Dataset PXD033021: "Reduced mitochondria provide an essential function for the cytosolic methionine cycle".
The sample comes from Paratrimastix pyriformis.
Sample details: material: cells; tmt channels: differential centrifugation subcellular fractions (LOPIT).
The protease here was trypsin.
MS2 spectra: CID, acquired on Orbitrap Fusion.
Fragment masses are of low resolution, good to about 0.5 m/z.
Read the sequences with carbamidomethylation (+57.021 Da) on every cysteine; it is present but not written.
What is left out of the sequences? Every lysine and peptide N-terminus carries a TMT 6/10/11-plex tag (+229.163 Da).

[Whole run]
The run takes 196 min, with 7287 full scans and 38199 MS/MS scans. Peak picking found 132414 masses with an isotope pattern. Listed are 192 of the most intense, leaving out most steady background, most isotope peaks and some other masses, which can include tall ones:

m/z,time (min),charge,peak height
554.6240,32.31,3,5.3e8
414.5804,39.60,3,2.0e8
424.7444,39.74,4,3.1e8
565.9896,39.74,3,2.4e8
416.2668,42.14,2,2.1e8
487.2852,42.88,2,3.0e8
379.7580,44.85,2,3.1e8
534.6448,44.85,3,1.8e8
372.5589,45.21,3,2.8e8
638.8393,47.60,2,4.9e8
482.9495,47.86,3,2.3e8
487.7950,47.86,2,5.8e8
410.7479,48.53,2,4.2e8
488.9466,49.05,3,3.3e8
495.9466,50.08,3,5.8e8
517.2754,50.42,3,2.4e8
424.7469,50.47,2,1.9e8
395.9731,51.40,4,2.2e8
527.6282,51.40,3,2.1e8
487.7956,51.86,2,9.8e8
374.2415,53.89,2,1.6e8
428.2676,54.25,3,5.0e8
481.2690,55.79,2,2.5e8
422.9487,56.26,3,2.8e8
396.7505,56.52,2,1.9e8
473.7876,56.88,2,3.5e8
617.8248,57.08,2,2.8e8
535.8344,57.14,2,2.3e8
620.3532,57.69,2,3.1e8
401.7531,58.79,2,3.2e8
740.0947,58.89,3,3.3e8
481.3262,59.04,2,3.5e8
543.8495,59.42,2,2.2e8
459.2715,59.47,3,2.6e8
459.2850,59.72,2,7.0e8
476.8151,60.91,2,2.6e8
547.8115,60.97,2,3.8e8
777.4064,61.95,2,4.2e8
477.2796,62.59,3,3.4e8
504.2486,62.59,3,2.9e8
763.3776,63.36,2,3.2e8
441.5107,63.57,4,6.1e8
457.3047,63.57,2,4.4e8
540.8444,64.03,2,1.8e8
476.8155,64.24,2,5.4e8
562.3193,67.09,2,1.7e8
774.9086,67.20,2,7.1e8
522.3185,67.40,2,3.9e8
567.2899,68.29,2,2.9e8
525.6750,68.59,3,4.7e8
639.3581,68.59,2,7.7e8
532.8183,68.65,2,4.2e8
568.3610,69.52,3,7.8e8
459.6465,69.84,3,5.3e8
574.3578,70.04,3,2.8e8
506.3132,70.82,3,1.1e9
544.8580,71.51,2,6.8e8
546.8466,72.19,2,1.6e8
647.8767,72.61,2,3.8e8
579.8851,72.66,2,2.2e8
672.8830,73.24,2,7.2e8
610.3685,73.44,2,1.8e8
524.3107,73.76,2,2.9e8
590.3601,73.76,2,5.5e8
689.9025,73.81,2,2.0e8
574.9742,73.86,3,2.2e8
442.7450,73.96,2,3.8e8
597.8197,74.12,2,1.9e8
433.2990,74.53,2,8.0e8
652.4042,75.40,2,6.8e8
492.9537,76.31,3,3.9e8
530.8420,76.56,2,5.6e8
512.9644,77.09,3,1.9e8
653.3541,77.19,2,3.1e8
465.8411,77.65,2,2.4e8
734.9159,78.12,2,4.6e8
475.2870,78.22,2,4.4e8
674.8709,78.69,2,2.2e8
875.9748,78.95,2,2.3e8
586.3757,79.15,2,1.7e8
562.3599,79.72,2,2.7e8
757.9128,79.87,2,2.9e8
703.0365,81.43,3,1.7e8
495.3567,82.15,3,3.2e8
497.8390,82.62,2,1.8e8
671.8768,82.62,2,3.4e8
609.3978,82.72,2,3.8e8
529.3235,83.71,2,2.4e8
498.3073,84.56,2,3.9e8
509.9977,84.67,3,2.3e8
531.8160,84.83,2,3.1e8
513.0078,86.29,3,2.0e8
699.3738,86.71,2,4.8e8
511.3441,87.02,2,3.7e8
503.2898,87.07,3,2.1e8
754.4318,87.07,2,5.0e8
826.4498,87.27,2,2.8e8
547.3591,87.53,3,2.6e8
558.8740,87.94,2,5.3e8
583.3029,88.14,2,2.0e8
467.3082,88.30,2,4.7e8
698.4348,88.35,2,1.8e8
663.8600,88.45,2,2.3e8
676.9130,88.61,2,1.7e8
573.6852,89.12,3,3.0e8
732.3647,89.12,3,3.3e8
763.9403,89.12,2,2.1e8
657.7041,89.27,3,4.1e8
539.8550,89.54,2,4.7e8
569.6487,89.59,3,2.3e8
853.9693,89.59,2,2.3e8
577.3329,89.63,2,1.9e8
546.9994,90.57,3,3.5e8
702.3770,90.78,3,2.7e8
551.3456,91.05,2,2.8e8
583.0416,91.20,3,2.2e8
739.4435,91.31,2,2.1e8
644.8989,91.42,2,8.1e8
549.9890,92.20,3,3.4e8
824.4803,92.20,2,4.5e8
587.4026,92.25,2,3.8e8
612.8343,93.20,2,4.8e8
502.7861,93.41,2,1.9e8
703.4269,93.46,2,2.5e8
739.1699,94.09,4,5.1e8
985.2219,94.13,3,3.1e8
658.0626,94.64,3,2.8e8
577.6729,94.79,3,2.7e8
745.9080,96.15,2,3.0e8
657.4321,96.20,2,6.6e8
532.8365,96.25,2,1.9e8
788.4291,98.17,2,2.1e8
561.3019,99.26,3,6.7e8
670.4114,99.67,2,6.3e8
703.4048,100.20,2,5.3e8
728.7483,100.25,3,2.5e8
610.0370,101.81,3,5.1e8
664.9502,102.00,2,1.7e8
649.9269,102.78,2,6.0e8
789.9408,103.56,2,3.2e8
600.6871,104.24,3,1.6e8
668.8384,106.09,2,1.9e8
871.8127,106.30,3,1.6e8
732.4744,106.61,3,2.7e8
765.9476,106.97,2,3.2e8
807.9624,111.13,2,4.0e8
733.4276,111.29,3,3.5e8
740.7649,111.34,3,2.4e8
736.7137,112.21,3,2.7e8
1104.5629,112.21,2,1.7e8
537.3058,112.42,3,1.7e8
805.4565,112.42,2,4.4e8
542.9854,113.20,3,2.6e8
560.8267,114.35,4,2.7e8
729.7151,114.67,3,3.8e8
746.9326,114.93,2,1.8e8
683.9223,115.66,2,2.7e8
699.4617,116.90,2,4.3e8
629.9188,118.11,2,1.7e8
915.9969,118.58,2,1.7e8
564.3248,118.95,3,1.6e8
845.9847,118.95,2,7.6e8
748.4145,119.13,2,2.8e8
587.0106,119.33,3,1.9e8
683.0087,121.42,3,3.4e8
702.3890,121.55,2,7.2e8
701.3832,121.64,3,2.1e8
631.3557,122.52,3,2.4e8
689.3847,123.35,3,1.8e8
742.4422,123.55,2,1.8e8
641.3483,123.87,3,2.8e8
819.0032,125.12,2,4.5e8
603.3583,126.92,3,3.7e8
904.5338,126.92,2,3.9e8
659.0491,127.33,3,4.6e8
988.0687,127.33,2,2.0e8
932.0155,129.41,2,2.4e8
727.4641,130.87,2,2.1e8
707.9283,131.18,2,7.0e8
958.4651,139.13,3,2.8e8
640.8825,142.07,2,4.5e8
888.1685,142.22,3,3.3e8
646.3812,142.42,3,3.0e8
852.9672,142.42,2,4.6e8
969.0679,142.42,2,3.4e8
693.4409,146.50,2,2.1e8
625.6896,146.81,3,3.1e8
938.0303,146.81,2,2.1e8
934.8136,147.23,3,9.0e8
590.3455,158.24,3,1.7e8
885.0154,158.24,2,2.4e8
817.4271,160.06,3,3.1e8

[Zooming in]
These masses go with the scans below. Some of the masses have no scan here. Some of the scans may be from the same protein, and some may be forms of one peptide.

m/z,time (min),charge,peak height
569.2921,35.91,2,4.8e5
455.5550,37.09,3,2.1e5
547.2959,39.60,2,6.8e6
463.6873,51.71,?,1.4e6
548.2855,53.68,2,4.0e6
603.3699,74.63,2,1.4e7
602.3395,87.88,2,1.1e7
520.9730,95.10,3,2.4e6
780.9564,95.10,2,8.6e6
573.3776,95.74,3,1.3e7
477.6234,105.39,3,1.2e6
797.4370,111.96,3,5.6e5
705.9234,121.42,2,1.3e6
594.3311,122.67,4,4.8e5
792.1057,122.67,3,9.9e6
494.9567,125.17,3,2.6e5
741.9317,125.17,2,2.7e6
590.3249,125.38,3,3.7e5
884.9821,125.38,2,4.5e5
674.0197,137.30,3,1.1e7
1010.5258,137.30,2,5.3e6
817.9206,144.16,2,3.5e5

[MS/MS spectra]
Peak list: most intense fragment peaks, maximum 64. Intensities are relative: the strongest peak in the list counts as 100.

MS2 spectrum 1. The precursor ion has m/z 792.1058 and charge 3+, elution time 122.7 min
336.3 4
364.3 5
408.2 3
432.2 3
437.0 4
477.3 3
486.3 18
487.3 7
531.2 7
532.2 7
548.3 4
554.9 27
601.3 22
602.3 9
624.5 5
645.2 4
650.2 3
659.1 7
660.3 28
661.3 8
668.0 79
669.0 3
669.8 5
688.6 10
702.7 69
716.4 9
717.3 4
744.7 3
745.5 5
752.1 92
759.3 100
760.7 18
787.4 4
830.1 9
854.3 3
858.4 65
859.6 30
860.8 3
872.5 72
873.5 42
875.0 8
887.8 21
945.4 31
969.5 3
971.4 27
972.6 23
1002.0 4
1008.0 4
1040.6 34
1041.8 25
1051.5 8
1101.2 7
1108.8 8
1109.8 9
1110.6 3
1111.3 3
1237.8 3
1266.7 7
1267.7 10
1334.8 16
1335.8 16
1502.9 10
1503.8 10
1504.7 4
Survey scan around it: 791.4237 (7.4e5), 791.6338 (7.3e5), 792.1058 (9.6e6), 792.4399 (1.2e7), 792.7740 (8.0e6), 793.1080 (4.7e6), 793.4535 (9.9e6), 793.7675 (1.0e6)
Likeliest peptide: MAVEVLPAPEHLAADDLVVR (99%)
From: Ubiquitin carboxyl-terminal hydrolase 47 C-terminal domain-containing protein (PAPYR_2407, A0ABQ8UQB4)
Ion assignments: 432.2 -> b2, 486.3 -> y4, 487.3 -> y4 13C, 531.2 -> b3, 554.9 -> y10^2+, 601.3 -> y5, 602.3 -> y5 13C, 660.3 -> b4, 661.3 -> b4 13C, 668.0 -> y12^2+, 702.7 -> b11^2+, 716.4 -> y6, 717.3 -> y6 13C, 752.1 -> y14^2+, 759.3 -> b12^2+ or b5, 787.4 -> y7, 830.1 -> b14^2+, 858.4 -> y8, 859.6 -> y8 13C, 872.5 -> b6, 873.5 -> b6 13C, 887.8 -> b15^2+, 945.4 -> b16^2+, 969.5 -> b7, 971.4 -> y9, 1002.0 -> b17^2+, 1008.0 -> y19^2+, 1040.6 -> b8, 1041.8 -> b8 13C, 1051.5 -> b18^2+, 1266.7 -> b10, 1334.8 -> y12, 1335.8 -> y12 13C

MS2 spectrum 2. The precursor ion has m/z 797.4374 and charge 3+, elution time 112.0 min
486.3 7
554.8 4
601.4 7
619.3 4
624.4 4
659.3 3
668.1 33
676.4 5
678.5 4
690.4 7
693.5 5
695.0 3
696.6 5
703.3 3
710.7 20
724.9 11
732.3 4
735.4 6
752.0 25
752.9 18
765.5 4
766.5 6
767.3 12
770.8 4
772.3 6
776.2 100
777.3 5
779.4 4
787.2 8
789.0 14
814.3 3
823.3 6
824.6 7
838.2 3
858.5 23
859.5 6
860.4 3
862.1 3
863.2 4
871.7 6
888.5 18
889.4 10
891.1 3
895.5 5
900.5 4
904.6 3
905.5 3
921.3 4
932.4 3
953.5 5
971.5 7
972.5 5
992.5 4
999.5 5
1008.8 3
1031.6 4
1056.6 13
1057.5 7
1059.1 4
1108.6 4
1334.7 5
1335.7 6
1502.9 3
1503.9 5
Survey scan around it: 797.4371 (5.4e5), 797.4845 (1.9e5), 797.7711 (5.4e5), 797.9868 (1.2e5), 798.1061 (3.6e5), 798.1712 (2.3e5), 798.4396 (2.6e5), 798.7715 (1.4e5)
Relative to scan 1, this peptide measures about 15.99 Da heavier. Shared peaks include scan 1's y4, y5, y8, y9, y10^2+, y12, y12^2+ and y14^2+. Moved by the same mass, divided by the ion's charge: scan 1's b4 to 676.4, b6 to 888.5, b8 to 1056.6, b11^2+ to 710.7, b15^2+ to 895.5.
Likeliest peptide: M(+15.99)AVEVLPAPEHLAADDLVVR (99%)
From: Ubiquitin carboxyl-terminal hydrolase 47 C-terminal domain-containing protein (PAPYR_2407, A0ABQ8UQB4)
Ion assignments: 486.3 -> y4, 554.8 -> y10^2+, 601.4 -> y5, 619.3 -> y11^2+, 668.1 -> y12^2+, 676.4 -> b4, 703.3 -> y13^2+, 710.7 -> b11^2+, 752.0 -> y14^2+, 767.3 -> b12^2+, 858.5 -> y8, 859.5 -> y8 13C, 888.5 -> b6, 889.4 -> b6 13C, 895.5 -> b15^2+, 971.5 -> y9, 972.5 -> y9 13C, 1056.6 -> b8, 1057.5 -> b8 13C, 1059.1 -> b18^2+, 1334.7 -> y12, 1502.9 -> y14

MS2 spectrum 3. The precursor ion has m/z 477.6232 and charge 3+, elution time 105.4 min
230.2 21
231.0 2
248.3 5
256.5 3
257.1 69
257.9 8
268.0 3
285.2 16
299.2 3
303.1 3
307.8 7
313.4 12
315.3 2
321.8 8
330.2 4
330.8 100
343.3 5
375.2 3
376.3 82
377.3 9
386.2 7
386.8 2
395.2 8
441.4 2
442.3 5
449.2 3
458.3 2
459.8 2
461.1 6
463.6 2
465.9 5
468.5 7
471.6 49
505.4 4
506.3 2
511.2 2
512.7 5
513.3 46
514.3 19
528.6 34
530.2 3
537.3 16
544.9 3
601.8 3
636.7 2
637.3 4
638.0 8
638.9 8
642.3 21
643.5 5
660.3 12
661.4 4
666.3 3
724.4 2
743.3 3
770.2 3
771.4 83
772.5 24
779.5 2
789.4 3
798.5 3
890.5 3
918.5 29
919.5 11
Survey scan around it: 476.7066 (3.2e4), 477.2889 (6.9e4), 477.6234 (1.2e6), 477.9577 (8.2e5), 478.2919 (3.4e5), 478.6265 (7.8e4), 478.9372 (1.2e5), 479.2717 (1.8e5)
Likeliest peptide: IWLEFHK (99%)
From: Methylated-DNA--protein-cysteine methyltransferase (PAPYR_3232, A0ABQ8UTA9)
Ion assignments: 257.1 -> y2^2+, 315.3 -> a1, 330.8 -> y3^2+, 343.3 -> b1, 376.3 -> y1, 377.3 -> y1 13C, 395.2 -> y4^2+, 471.6 -> p-H2O^3+, 513.3 -> y2, 514.3 -> y2 13C, 528.6 -> b6^2+, 544.9 -> y6^2+, 642.3 -> b3, 643.5 -> b3 13C, 660.3 -> y3, 661.4 -> y3 13C, 771.4 -> b4, 772.5 -> b4 13C, 789.4 -> y4, 918.5 -> b5, 919.5 -> b5 13C

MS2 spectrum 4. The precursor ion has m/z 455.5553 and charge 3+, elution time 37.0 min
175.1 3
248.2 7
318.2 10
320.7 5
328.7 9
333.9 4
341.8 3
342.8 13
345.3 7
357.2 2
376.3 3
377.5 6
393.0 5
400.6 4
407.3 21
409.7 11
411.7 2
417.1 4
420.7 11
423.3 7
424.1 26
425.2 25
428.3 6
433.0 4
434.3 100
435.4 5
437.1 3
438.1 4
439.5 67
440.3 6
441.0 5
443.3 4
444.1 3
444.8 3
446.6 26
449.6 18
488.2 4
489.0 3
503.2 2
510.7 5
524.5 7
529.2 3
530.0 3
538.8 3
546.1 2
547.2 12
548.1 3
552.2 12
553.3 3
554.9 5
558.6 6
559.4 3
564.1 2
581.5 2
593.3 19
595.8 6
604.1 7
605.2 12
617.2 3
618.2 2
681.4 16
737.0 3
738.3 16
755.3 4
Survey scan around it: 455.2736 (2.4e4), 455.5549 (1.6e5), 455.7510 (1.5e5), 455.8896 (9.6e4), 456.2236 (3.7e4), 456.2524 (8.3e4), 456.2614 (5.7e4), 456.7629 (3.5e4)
Likeliest peptide: DTTHEMM(+15.99)VR (60%) or DTTHEM(+15.99)MVR (35%)
From: phenylalanine--tRNA ligase (PAPYR_1320, A0ABQ8UX44)
Ion assignments under the best match: 342.8 -> b4^2+, 345.3 -> b1, 407.3 -> b5^2+, 409.7 -> y6^2+, 449.6 -> p-H2O^3+, 547.2 -> b3, 548.1 -> b3 13C, 552.2 -> y4, 553.3 -> y4 13C, 681.4 -> y5

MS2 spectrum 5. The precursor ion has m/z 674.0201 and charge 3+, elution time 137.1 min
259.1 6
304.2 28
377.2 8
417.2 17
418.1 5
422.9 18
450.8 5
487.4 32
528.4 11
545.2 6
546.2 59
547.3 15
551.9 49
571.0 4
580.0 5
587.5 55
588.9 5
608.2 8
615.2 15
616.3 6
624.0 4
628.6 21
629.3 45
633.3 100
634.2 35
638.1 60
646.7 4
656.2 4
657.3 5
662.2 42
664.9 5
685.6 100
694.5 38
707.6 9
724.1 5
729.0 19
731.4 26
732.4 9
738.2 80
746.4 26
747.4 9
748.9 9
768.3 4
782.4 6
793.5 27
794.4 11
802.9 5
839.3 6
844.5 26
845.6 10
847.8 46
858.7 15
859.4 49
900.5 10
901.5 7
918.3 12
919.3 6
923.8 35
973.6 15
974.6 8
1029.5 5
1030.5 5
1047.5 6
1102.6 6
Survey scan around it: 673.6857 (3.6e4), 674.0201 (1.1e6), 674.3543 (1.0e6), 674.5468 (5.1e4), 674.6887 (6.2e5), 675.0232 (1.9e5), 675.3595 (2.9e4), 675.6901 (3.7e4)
Likeliest peptide: FPAEGLEEATLSELER (99%)
From: phenylalanine--tRNA ligase (PAPYR_1320, A0ABQ8UX44)
Ion assignments: 304.2 -> y2, 377.2 -> b1, 417.2 -> y3, 418.1 -> y3 13C, 422.9 -> b6^2+, 450.8 -> y8-H2O^2+, 487.4 -> b7^2+, 545.2 -> b3, 546.2 -> y4, 547.3 -> y4 13C, 551.9 -> b8^2+, 580.0 -> y10-H2O^2+, 587.5 -> b9^2+, 588.9 -> y10^2+, 633.3 -> y5, 634.2 -> y5 13C, 638.1 -> b10^2+, 664.9 -> y12-H2O^2+, 685.6 -> b11-H2O^2+, 694.5 -> b11^2+, 729.0 -> b12-H2O^2+, 731.4 -> b5, 732.4 -> b5 13C, 738.2 -> b12^2+ or y13^2+, 746.4 -> y6, 747.4 -> y6 13C, 793.5 -> b13-H2O^2+, 844.5 -> b6, 845.6 -> b6 13C, 859.4 -> b14^2+, 918.3 -> y8, 919.3 -> y8 13C, 923.8 -> b15^2+, 973.6 -> b7, 974.6 -> b7 13C, 1029.5 -> y9-H2O, 1047.5 -> y9, 1102.6 -> b8

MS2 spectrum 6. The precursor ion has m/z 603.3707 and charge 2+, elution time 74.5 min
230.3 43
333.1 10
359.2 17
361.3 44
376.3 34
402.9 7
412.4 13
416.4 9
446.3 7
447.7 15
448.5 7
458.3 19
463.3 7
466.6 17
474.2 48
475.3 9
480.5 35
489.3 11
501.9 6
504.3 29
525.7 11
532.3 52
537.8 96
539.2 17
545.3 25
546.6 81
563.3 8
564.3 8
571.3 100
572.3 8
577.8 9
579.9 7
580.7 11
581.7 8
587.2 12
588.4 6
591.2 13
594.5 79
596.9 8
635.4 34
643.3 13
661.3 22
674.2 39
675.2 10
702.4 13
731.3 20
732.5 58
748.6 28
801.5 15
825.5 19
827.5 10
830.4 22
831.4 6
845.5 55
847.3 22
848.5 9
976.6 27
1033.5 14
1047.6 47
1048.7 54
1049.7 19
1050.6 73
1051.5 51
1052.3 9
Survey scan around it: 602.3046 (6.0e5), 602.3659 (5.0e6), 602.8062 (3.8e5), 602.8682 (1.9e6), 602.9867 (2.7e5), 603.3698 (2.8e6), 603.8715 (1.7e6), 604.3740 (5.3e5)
Likeliest peptide: MIAEGVK (99%)
From: DNA-directed RNA polymerases I (PAPYR_2523, A0ABQ8UQG1)
Ion assignments: 333.1 -> a1, 359.2 -> y1-NH3, 361.3 -> b1, 376.3 -> y1, 446.3 -> a2, 458.3 -> y2-NH3, 474.2 -> b2, 475.3 -> y2, 532.3 -> y3, 545.3 -> b3, 594.5 -> p-H2O^2+, 661.3 -> y4, 674.2 -> b4, 675.2 -> b4 13C, 731.3 -> b5, 732.5 -> y5, 827.5 -> y6-H2O, 830.4 -> b6, 831.4 -> b6 13C, 845.5 -> y6

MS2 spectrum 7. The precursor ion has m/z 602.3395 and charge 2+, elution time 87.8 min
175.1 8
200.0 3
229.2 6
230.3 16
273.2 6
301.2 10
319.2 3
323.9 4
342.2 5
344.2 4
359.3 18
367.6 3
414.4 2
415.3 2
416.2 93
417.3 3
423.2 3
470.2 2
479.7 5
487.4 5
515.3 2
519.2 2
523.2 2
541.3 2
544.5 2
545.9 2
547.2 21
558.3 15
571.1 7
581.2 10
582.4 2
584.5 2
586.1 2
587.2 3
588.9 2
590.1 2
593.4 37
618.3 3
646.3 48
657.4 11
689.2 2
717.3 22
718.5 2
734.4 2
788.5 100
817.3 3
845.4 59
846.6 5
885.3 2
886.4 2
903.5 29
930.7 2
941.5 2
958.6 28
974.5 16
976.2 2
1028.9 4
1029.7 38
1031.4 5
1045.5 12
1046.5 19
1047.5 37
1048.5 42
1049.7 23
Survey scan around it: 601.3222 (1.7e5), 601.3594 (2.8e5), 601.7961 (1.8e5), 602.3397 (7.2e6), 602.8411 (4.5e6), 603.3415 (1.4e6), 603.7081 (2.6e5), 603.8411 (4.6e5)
Likeliest peptide: ADMVAQLAR (99%)
From: Ubiquitin carboxyl-terminal hydrolase 47 C-terminal domain-containing protein (PAPYR_2407, A0ABQ8UQB4)
Ion assignments: 175.1 -> y1, 229.2 -> y2-NH3, 273.2 -> a1, 301.2 -> b1, 342.2 -> y3-NH3, 359.3 -> y3, 416.2 -> b2, 417.3 -> b2 13C, 470.2 -> y4-NH3, 487.4 -> y4, 519.2 -> a3, 547.2 -> b3, 558.3 -> y5, 593.4 -> p-H2O^2+, 646.3 -> b4, 657.4 -> y6, 717.3 -> b5, 788.5 -> y7, 845.4 -> b6, 846.6 -> b6 13C, 886.4 -> y8-NH3, 903.5 -> y8, 941.5 -> b7-NH3, 958.6 -> b7, 1029.7 -> b8

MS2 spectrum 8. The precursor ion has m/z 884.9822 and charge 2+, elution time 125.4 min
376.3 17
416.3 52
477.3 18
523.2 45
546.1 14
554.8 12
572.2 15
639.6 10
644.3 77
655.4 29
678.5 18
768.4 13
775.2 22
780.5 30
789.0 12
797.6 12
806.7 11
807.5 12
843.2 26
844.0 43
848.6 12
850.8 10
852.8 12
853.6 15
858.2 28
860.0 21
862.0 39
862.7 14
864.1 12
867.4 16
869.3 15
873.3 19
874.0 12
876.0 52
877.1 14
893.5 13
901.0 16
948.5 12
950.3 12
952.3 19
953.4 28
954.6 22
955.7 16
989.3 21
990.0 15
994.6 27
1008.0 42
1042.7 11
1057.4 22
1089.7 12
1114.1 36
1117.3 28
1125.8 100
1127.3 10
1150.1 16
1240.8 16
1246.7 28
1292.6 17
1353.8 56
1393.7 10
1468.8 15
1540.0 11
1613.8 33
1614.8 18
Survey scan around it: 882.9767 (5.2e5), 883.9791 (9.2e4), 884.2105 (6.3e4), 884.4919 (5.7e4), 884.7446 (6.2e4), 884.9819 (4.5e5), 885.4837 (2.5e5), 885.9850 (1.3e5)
Likeliest peptide: ADLDMTLQEFK (99%)
From: DNA-directed RNA polymerases I (PAPYR_2523, A0ABQ8UQG1)
Ion assignments: 376.3 -> y1, 416.3 -> b2, 523.2 -> y2, 644.3 -> b4, 780.5 -> y4, 876.0 -> p-H2O^2+, 893.5 -> y5, 994.6 -> y6, 1125.8 -> y7, 1240.8 -> y8, 1246.7 -> b9, 1353.8 -> y9, 1393.7 -> b10, 1468.8 -> y10

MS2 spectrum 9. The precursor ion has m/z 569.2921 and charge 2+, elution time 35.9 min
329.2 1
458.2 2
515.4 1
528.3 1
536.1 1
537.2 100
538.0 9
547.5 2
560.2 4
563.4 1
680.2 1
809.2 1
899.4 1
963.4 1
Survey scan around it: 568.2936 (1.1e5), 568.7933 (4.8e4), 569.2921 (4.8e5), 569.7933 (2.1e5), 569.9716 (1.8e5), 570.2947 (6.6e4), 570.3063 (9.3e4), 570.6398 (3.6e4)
Likeliest peptide: VEGATM(+15.99)ER (90%)
From: phenylalanine--tRNA ligase (PAPYR_1320, A0ABQ8UX44)
Ion assignments: 329.2 -> b1, 458.2 -> b2, 560.2 -> p-H2O^2+, 963.4 -> b7

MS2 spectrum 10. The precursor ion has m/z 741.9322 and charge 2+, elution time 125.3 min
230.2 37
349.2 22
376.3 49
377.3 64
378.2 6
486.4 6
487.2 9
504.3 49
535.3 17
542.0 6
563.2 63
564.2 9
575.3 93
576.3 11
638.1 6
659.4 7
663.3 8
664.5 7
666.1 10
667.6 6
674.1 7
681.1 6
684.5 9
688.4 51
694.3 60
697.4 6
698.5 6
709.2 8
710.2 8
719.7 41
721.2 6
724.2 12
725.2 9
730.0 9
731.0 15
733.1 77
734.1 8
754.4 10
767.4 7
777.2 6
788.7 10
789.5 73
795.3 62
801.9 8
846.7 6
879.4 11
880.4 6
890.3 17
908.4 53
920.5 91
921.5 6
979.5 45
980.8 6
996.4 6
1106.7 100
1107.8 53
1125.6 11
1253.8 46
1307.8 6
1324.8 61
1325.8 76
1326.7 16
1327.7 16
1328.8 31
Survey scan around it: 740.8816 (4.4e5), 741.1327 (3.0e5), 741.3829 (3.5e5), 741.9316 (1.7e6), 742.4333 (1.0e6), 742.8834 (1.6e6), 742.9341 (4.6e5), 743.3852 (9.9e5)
Likeliest peptide: FWMTLAQK (99%)
From: EF-hand domain-containing protein (PAPYR_10210, A0ABQ8UAP7)
Ion assignments: 349.2 -> a1, 376.3 -> y1, 377.3 -> b1, 378.2 -> b1 13C, 486.4 -> y2-H2O, 504.3 -> y2, 535.3 -> a2, 563.2 -> b2, 564.2 -> b2 13C, 575.3 -> y3, 576.3 -> y3 13C, 688.4 -> y4, 694.3 -> b3, 733.1 -> p-H2O^2+, 767.4 -> a4, 777.2 -> b4-H2O, 789.5 -> y5, 795.3 -> b4, 890.3 -> b5-H2O, 908.4 -> b5, 920.5 -> y6, 921.5 -> y6 13C, 979.5 -> b6, 1106.7 -> y7, 1107.8 -> y7 13C

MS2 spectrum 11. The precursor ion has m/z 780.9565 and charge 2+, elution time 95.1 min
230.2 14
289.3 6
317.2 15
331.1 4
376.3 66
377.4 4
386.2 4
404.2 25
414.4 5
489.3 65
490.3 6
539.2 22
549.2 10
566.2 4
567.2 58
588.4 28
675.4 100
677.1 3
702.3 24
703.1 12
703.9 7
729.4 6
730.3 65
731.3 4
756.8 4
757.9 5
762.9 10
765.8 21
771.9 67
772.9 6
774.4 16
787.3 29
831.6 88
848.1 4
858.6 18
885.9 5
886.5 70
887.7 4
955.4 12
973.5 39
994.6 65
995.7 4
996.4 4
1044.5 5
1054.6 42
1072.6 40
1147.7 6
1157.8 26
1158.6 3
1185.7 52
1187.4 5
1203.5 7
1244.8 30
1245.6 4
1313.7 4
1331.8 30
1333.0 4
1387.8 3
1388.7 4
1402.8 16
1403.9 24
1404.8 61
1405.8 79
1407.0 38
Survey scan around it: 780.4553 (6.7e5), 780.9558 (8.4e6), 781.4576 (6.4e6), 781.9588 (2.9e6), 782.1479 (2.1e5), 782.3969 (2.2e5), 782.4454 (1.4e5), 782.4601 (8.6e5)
Likeliest peptide: SSYYGVSVLK (99%)
From: Ubiquitin carboxyl-terminal hydrolase 47 C-terminal domain-containing protein (PAPYR_2407, A0ABQ8UQB4)
Ion assignments: 289.3 -> a1, 317.2 -> b1, 376.3 -> y1 or a2, 386.2 -> b2-H2O, 404.2 -> b2, 489.3 -> y2, 490.3 -> y2 13C, 539.2 -> a3, 549.2 -> b3-H2O, 567.2 -> b3, 588.4 -> y3, 675.4 -> y4, 702.3 -> a4, 730.3 -> b4, 731.3 -> b4 13C, 771.9 -> p-H2O^2+, 774.4 -> y5, 787.3 -> b5, 831.6 -> y6, 886.5 -> b6, 887.7 -> b6 13C, 955.4 -> b7-H2O, 973.5 -> b7, 994.6 -> y7, 995.7 -> y7 13C, 1044.5 -> a8, 1054.6 -> b8-H2O, 1072.6 -> b8, 1157.8 -> y8, 1158.6 -> y8 13C, 1185.7 -> b9, 1244.8 -> y9, 1245.6 -> y9 13C

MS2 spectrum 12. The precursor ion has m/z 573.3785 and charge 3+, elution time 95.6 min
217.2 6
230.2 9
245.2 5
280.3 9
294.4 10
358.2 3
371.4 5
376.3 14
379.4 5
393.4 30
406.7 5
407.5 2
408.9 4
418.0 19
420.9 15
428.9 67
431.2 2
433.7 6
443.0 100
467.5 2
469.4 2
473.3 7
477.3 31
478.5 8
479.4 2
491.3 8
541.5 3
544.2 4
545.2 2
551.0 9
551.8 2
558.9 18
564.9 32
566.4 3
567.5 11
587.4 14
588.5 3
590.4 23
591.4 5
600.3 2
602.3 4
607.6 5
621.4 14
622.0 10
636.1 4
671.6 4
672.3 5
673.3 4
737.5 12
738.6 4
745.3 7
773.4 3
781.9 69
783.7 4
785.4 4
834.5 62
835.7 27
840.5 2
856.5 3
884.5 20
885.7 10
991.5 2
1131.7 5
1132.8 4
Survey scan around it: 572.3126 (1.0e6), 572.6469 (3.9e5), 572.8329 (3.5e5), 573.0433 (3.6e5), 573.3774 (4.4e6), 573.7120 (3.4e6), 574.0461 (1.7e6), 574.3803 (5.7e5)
Likeliest peptide: KPTVPFLTK (99%)
From: phenylalanine--tRNA ligase (PAPYR_1320, A0ABQ8UX44)
Ion assignments: 294.4 -> b1^2+, 358.2 -> y1-H2O, 376.3 -> y1, 393.4 -> b3^2+, 418.0 -> y5^2+, 443.0 -> b4^2+, 467.5 -> y6^2+, 477.3 -> y2, 478.5 -> y2 13C, 491.3 -> b5^2+, 564.9 -> b6^2+, 566.4 -> y8^2+, 567.5 -> p-H2O^3+, 587.4 -> b1, 588.5 -> b1 13C, 590.4 -> y3, 591.4 -> y3 13C, 621.4 -> b7^2+, 737.5 -> y4, 738.6 -> y4 13C, 785.4 -> b3, 834.5 -> y5, 884.5 -> b4, 885.7 -> b4 13C, 1131.7 -> y8, 1132.8 -> y8 13C

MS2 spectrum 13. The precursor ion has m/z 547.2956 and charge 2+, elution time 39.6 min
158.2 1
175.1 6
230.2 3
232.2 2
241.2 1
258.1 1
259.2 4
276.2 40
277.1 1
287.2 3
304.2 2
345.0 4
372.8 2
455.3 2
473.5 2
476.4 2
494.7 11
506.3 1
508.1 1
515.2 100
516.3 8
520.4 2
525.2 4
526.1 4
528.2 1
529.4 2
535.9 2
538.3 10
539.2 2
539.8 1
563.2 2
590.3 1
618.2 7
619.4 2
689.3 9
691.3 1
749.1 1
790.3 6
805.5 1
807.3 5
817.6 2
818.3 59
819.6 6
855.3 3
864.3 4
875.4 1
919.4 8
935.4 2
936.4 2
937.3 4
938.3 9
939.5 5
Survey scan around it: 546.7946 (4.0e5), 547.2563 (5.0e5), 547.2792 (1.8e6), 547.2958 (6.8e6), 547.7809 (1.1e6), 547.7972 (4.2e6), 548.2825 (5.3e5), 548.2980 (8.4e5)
Likeliest peptide: GPAYAETR (99%)
From: phenylalanine--tRNA ligase (PAPYR_1320, A0ABQ8UX44)
Ion assignments: 175.1 -> y1, 276.2 -> y2, 287.2 -> b1, 455.3 -> b3, 538.3 -> p-H2O^2+, 618.2 -> b4, 619.4 -> b4 13C, 689.3 -> b5, 790.3 -> y7-NH3, 807.3 -> y7, 818.3 -> b6, 919.4 -> b7

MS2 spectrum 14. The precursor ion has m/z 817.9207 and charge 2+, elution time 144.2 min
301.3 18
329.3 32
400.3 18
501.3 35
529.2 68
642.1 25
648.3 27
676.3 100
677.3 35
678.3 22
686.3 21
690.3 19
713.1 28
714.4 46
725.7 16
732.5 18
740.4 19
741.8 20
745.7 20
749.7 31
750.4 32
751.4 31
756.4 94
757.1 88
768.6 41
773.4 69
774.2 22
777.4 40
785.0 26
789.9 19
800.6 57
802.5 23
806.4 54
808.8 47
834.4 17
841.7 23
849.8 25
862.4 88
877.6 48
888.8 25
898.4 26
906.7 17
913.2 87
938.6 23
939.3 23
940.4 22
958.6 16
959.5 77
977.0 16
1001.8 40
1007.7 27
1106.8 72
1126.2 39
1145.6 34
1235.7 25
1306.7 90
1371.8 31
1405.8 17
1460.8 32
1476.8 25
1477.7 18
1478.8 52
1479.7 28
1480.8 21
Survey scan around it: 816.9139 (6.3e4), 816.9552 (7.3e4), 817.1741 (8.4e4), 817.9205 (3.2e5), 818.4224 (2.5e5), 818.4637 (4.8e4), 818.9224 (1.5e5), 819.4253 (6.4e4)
Likeliest peptide: VAEFWPWWER (99%)
From: O-ureido-D-serine cyclo-ligase (PAPYR_1461, A0ABQ8URQ4)
Ion assignments: 301.3 -> a1, 329.3 -> b1, 400.3 -> b2, 501.3 -> a3, 529.2 -> b3, 648.3 -> a4, 676.3 -> y4 or b4, 773.4 -> y5, 774.2 -> y5 13C, 808.8 -> p-H2O^2+, 862.4 -> b5, 959.5 -> y6 or b6, 1106.8 -> y7, 1145.6 -> b7, 1235.7 -> y8, 1306.7 -> y9, 1460.8 -> b9

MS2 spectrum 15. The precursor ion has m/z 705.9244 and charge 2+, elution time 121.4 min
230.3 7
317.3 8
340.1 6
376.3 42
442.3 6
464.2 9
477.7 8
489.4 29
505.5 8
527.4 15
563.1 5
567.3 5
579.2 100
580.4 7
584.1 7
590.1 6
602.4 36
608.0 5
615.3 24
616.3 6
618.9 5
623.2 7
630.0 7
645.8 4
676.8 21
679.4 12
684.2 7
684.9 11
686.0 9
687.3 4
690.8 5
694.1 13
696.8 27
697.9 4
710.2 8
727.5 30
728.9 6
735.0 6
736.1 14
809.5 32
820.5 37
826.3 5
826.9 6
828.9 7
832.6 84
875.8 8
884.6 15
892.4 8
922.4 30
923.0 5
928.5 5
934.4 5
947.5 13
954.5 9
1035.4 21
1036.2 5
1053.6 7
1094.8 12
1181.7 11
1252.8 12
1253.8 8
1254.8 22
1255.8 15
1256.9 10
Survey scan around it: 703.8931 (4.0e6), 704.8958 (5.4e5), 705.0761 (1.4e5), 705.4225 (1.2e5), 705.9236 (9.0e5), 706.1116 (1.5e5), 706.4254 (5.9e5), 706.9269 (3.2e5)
Likeliest peptide: SFDMVLIK (99%)
From: O-ureido-D-serine cyclo-ligase (PAPYR_1461, A0ABQ8URQ4)
Ion assignments: 317.3 -> b1, 376.3 -> y1, 464.2 -> b2, 489.4 -> y2, 579.2 -> b3, 580.4 -> b3 13C, 602.4 -> y3, 696.8 -> p-H2O^2+, 710.2 -> b4, 809.5 -> b5, 832.6 -> y5, 922.4 -> b6, 947.5 -> y6, 1035.4 -> b7, 1094.8 -> y7

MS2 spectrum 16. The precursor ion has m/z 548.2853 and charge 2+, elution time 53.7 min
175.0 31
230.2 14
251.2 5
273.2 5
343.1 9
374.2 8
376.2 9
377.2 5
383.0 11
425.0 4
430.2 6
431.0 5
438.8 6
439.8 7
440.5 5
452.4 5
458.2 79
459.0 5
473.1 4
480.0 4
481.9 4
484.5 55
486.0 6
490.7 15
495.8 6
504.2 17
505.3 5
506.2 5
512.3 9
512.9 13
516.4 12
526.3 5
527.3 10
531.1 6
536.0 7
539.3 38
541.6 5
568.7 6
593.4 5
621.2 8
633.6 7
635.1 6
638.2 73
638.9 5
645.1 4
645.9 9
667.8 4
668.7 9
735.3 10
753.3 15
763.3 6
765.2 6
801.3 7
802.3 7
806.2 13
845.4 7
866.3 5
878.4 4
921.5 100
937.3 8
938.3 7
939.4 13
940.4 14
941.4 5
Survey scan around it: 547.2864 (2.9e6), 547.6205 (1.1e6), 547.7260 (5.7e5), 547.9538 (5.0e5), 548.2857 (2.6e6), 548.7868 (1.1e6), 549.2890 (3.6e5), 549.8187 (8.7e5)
Likeliest peptide: IDYNADR (98%)
From: Ubiquitin carboxyl-terminal hydrolase 47 C-terminal domain-containing protein (PAPYR_2407, A0ABQ8UQB4)
Ion assignments: 175.0 -> y1, 343.1 -> b1, 430.2 -> a2, 458.2 -> b2, 459.0 -> b2 13C, 539.3 -> p-H2O^2+, 638.2 -> y5, 735.3 -> b4, 753.3 -> y6, 921.5 -> b6

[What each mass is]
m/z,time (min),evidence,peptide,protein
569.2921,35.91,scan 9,VEGATM(+15.99)ER,phenylalanine--tRNA ligase (A0ABQ8UX44)
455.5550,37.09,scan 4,DTTHEMM(+15.99)VR (site uncertain),phenylalanine--tRNA ligase (A0ABQ8UX44)
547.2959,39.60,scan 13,GPAYAETR,phenylalanine--tRNA ligase (A0ABQ8UX44)
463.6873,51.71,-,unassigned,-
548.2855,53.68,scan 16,IDYNADR,Ubiquitin carboxyl-terminal hydrolase 47 C-terminal domain-containing protein (A0ABQ8UQB4)
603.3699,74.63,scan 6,MIAEGVK,DNA-directed RNA polymerases I (A0ABQ8UQG1)
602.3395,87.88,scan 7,ADMVAQLAR,Ubiquitin carboxyl-terminal hydrolase 47 C-terminal domain-containing protein (A0ABQ8UQB4)
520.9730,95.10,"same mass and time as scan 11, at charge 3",SSYYGVSVLK,Ubiquitin carboxyl-terminal hydrolase 47 C-terminal domain-containing protein (A0ABQ8UQB4)
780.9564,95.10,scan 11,SSYYGVSVLK,Ubiquitin carboxyl-terminal hydrolase 47 C-terminal domain-containing protein (A0ABQ8UQB4)
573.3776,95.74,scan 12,KPTVPFLTK,phenylalanine--tRNA ligase (A0ABQ8UX44)
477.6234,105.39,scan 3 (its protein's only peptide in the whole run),IWLEFHK,Methylated-DNA--protein-cysteine methyltransferase (A0ABQ8UTA9) (rests on one peptide)
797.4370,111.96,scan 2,M(+15.99)AVEVLPAPEHLAADDLVVR,Ubiquitin carboxyl-terminal hydrolase 47 C-terminal domain-containing protein (A0ABQ8UQB4)
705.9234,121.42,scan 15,SFDMVLIK,O-ureido-D-serine cyclo-ligase (A0ABQ8URQ4)
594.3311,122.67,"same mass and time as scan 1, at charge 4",MAVEVLPAPEHLAADDLVVR,Ubiquitin carboxyl-terminal hydrolase 47 C-terminal domain-containing protein (A0ABQ8UQB4)
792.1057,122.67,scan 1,MAVEVLPAPEHLAADDLVVR,Ubiquitin carboxyl-terminal hydrolase 47 C-terminal domain-containing protein (A0ABQ8UQB4)
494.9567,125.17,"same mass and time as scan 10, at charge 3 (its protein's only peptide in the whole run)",FWMTLAQK,EF-hand domain-containing protein (A0ABQ8UAP7) (rests on one peptide)
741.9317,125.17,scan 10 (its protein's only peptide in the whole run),FWMTLAQK,EF-hand domain-containing protein (A0ABQ8UAP7) (rests on one peptide)
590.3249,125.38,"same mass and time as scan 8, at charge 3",ADLDMTLQEFK,DNA-directed RNA polymerases I (A0ABQ8UQG1)
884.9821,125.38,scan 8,ADLDMTLQEFK,DNA-directed RNA polymerases I (A0ABQ8UQG1)
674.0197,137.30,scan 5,FPAEGLEEATLSELER,phenylalanine--tRNA ligase (A0ABQ8UX44)
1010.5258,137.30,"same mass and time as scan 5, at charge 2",FPAEGLEEATLSELER,phenylalanine--tRNA ligase (A0ABQ8UX44)
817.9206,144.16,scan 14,VAEFWPWWER,O-ureido-D-serine cyclo-ligase (A0ABQ8URQ4)

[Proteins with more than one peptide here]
- Scans 1, 2, 7, 11 and 16: 4 peptides of Ubiquitin carboxyl-terminal hydrolase 47 C-terminal domain-containing protein (PAPYR_2407, A0ABQ8UQB4). These scans cover residues 143-152, 344-363, 389-397 and 490-496 of its 529 residues.
- Scans 4, 5, 9, 12 and 13: 5 peptides of phenylalanine--tRNA ligase (PAPYR_1320, A0ABQ8UX44). These scans cover residues 94-109, 133-149 and 185-201 of its 504 residues.
- Scans 6 and 8: 2 peptides of DNA-directed RNA polymerases I (PAPYR_2523, A0ABQ8UQG1). These scans cover residues 30-40 and 88-94 of its 190 residues.
- Scans 14 and 15: 2 peptides of O-ureido-D-serine cyclo-ligase (PAPYR_1461, A0ABQ8URQ4). These scans cover residues 49-56 and 65-74 of its 358 residues.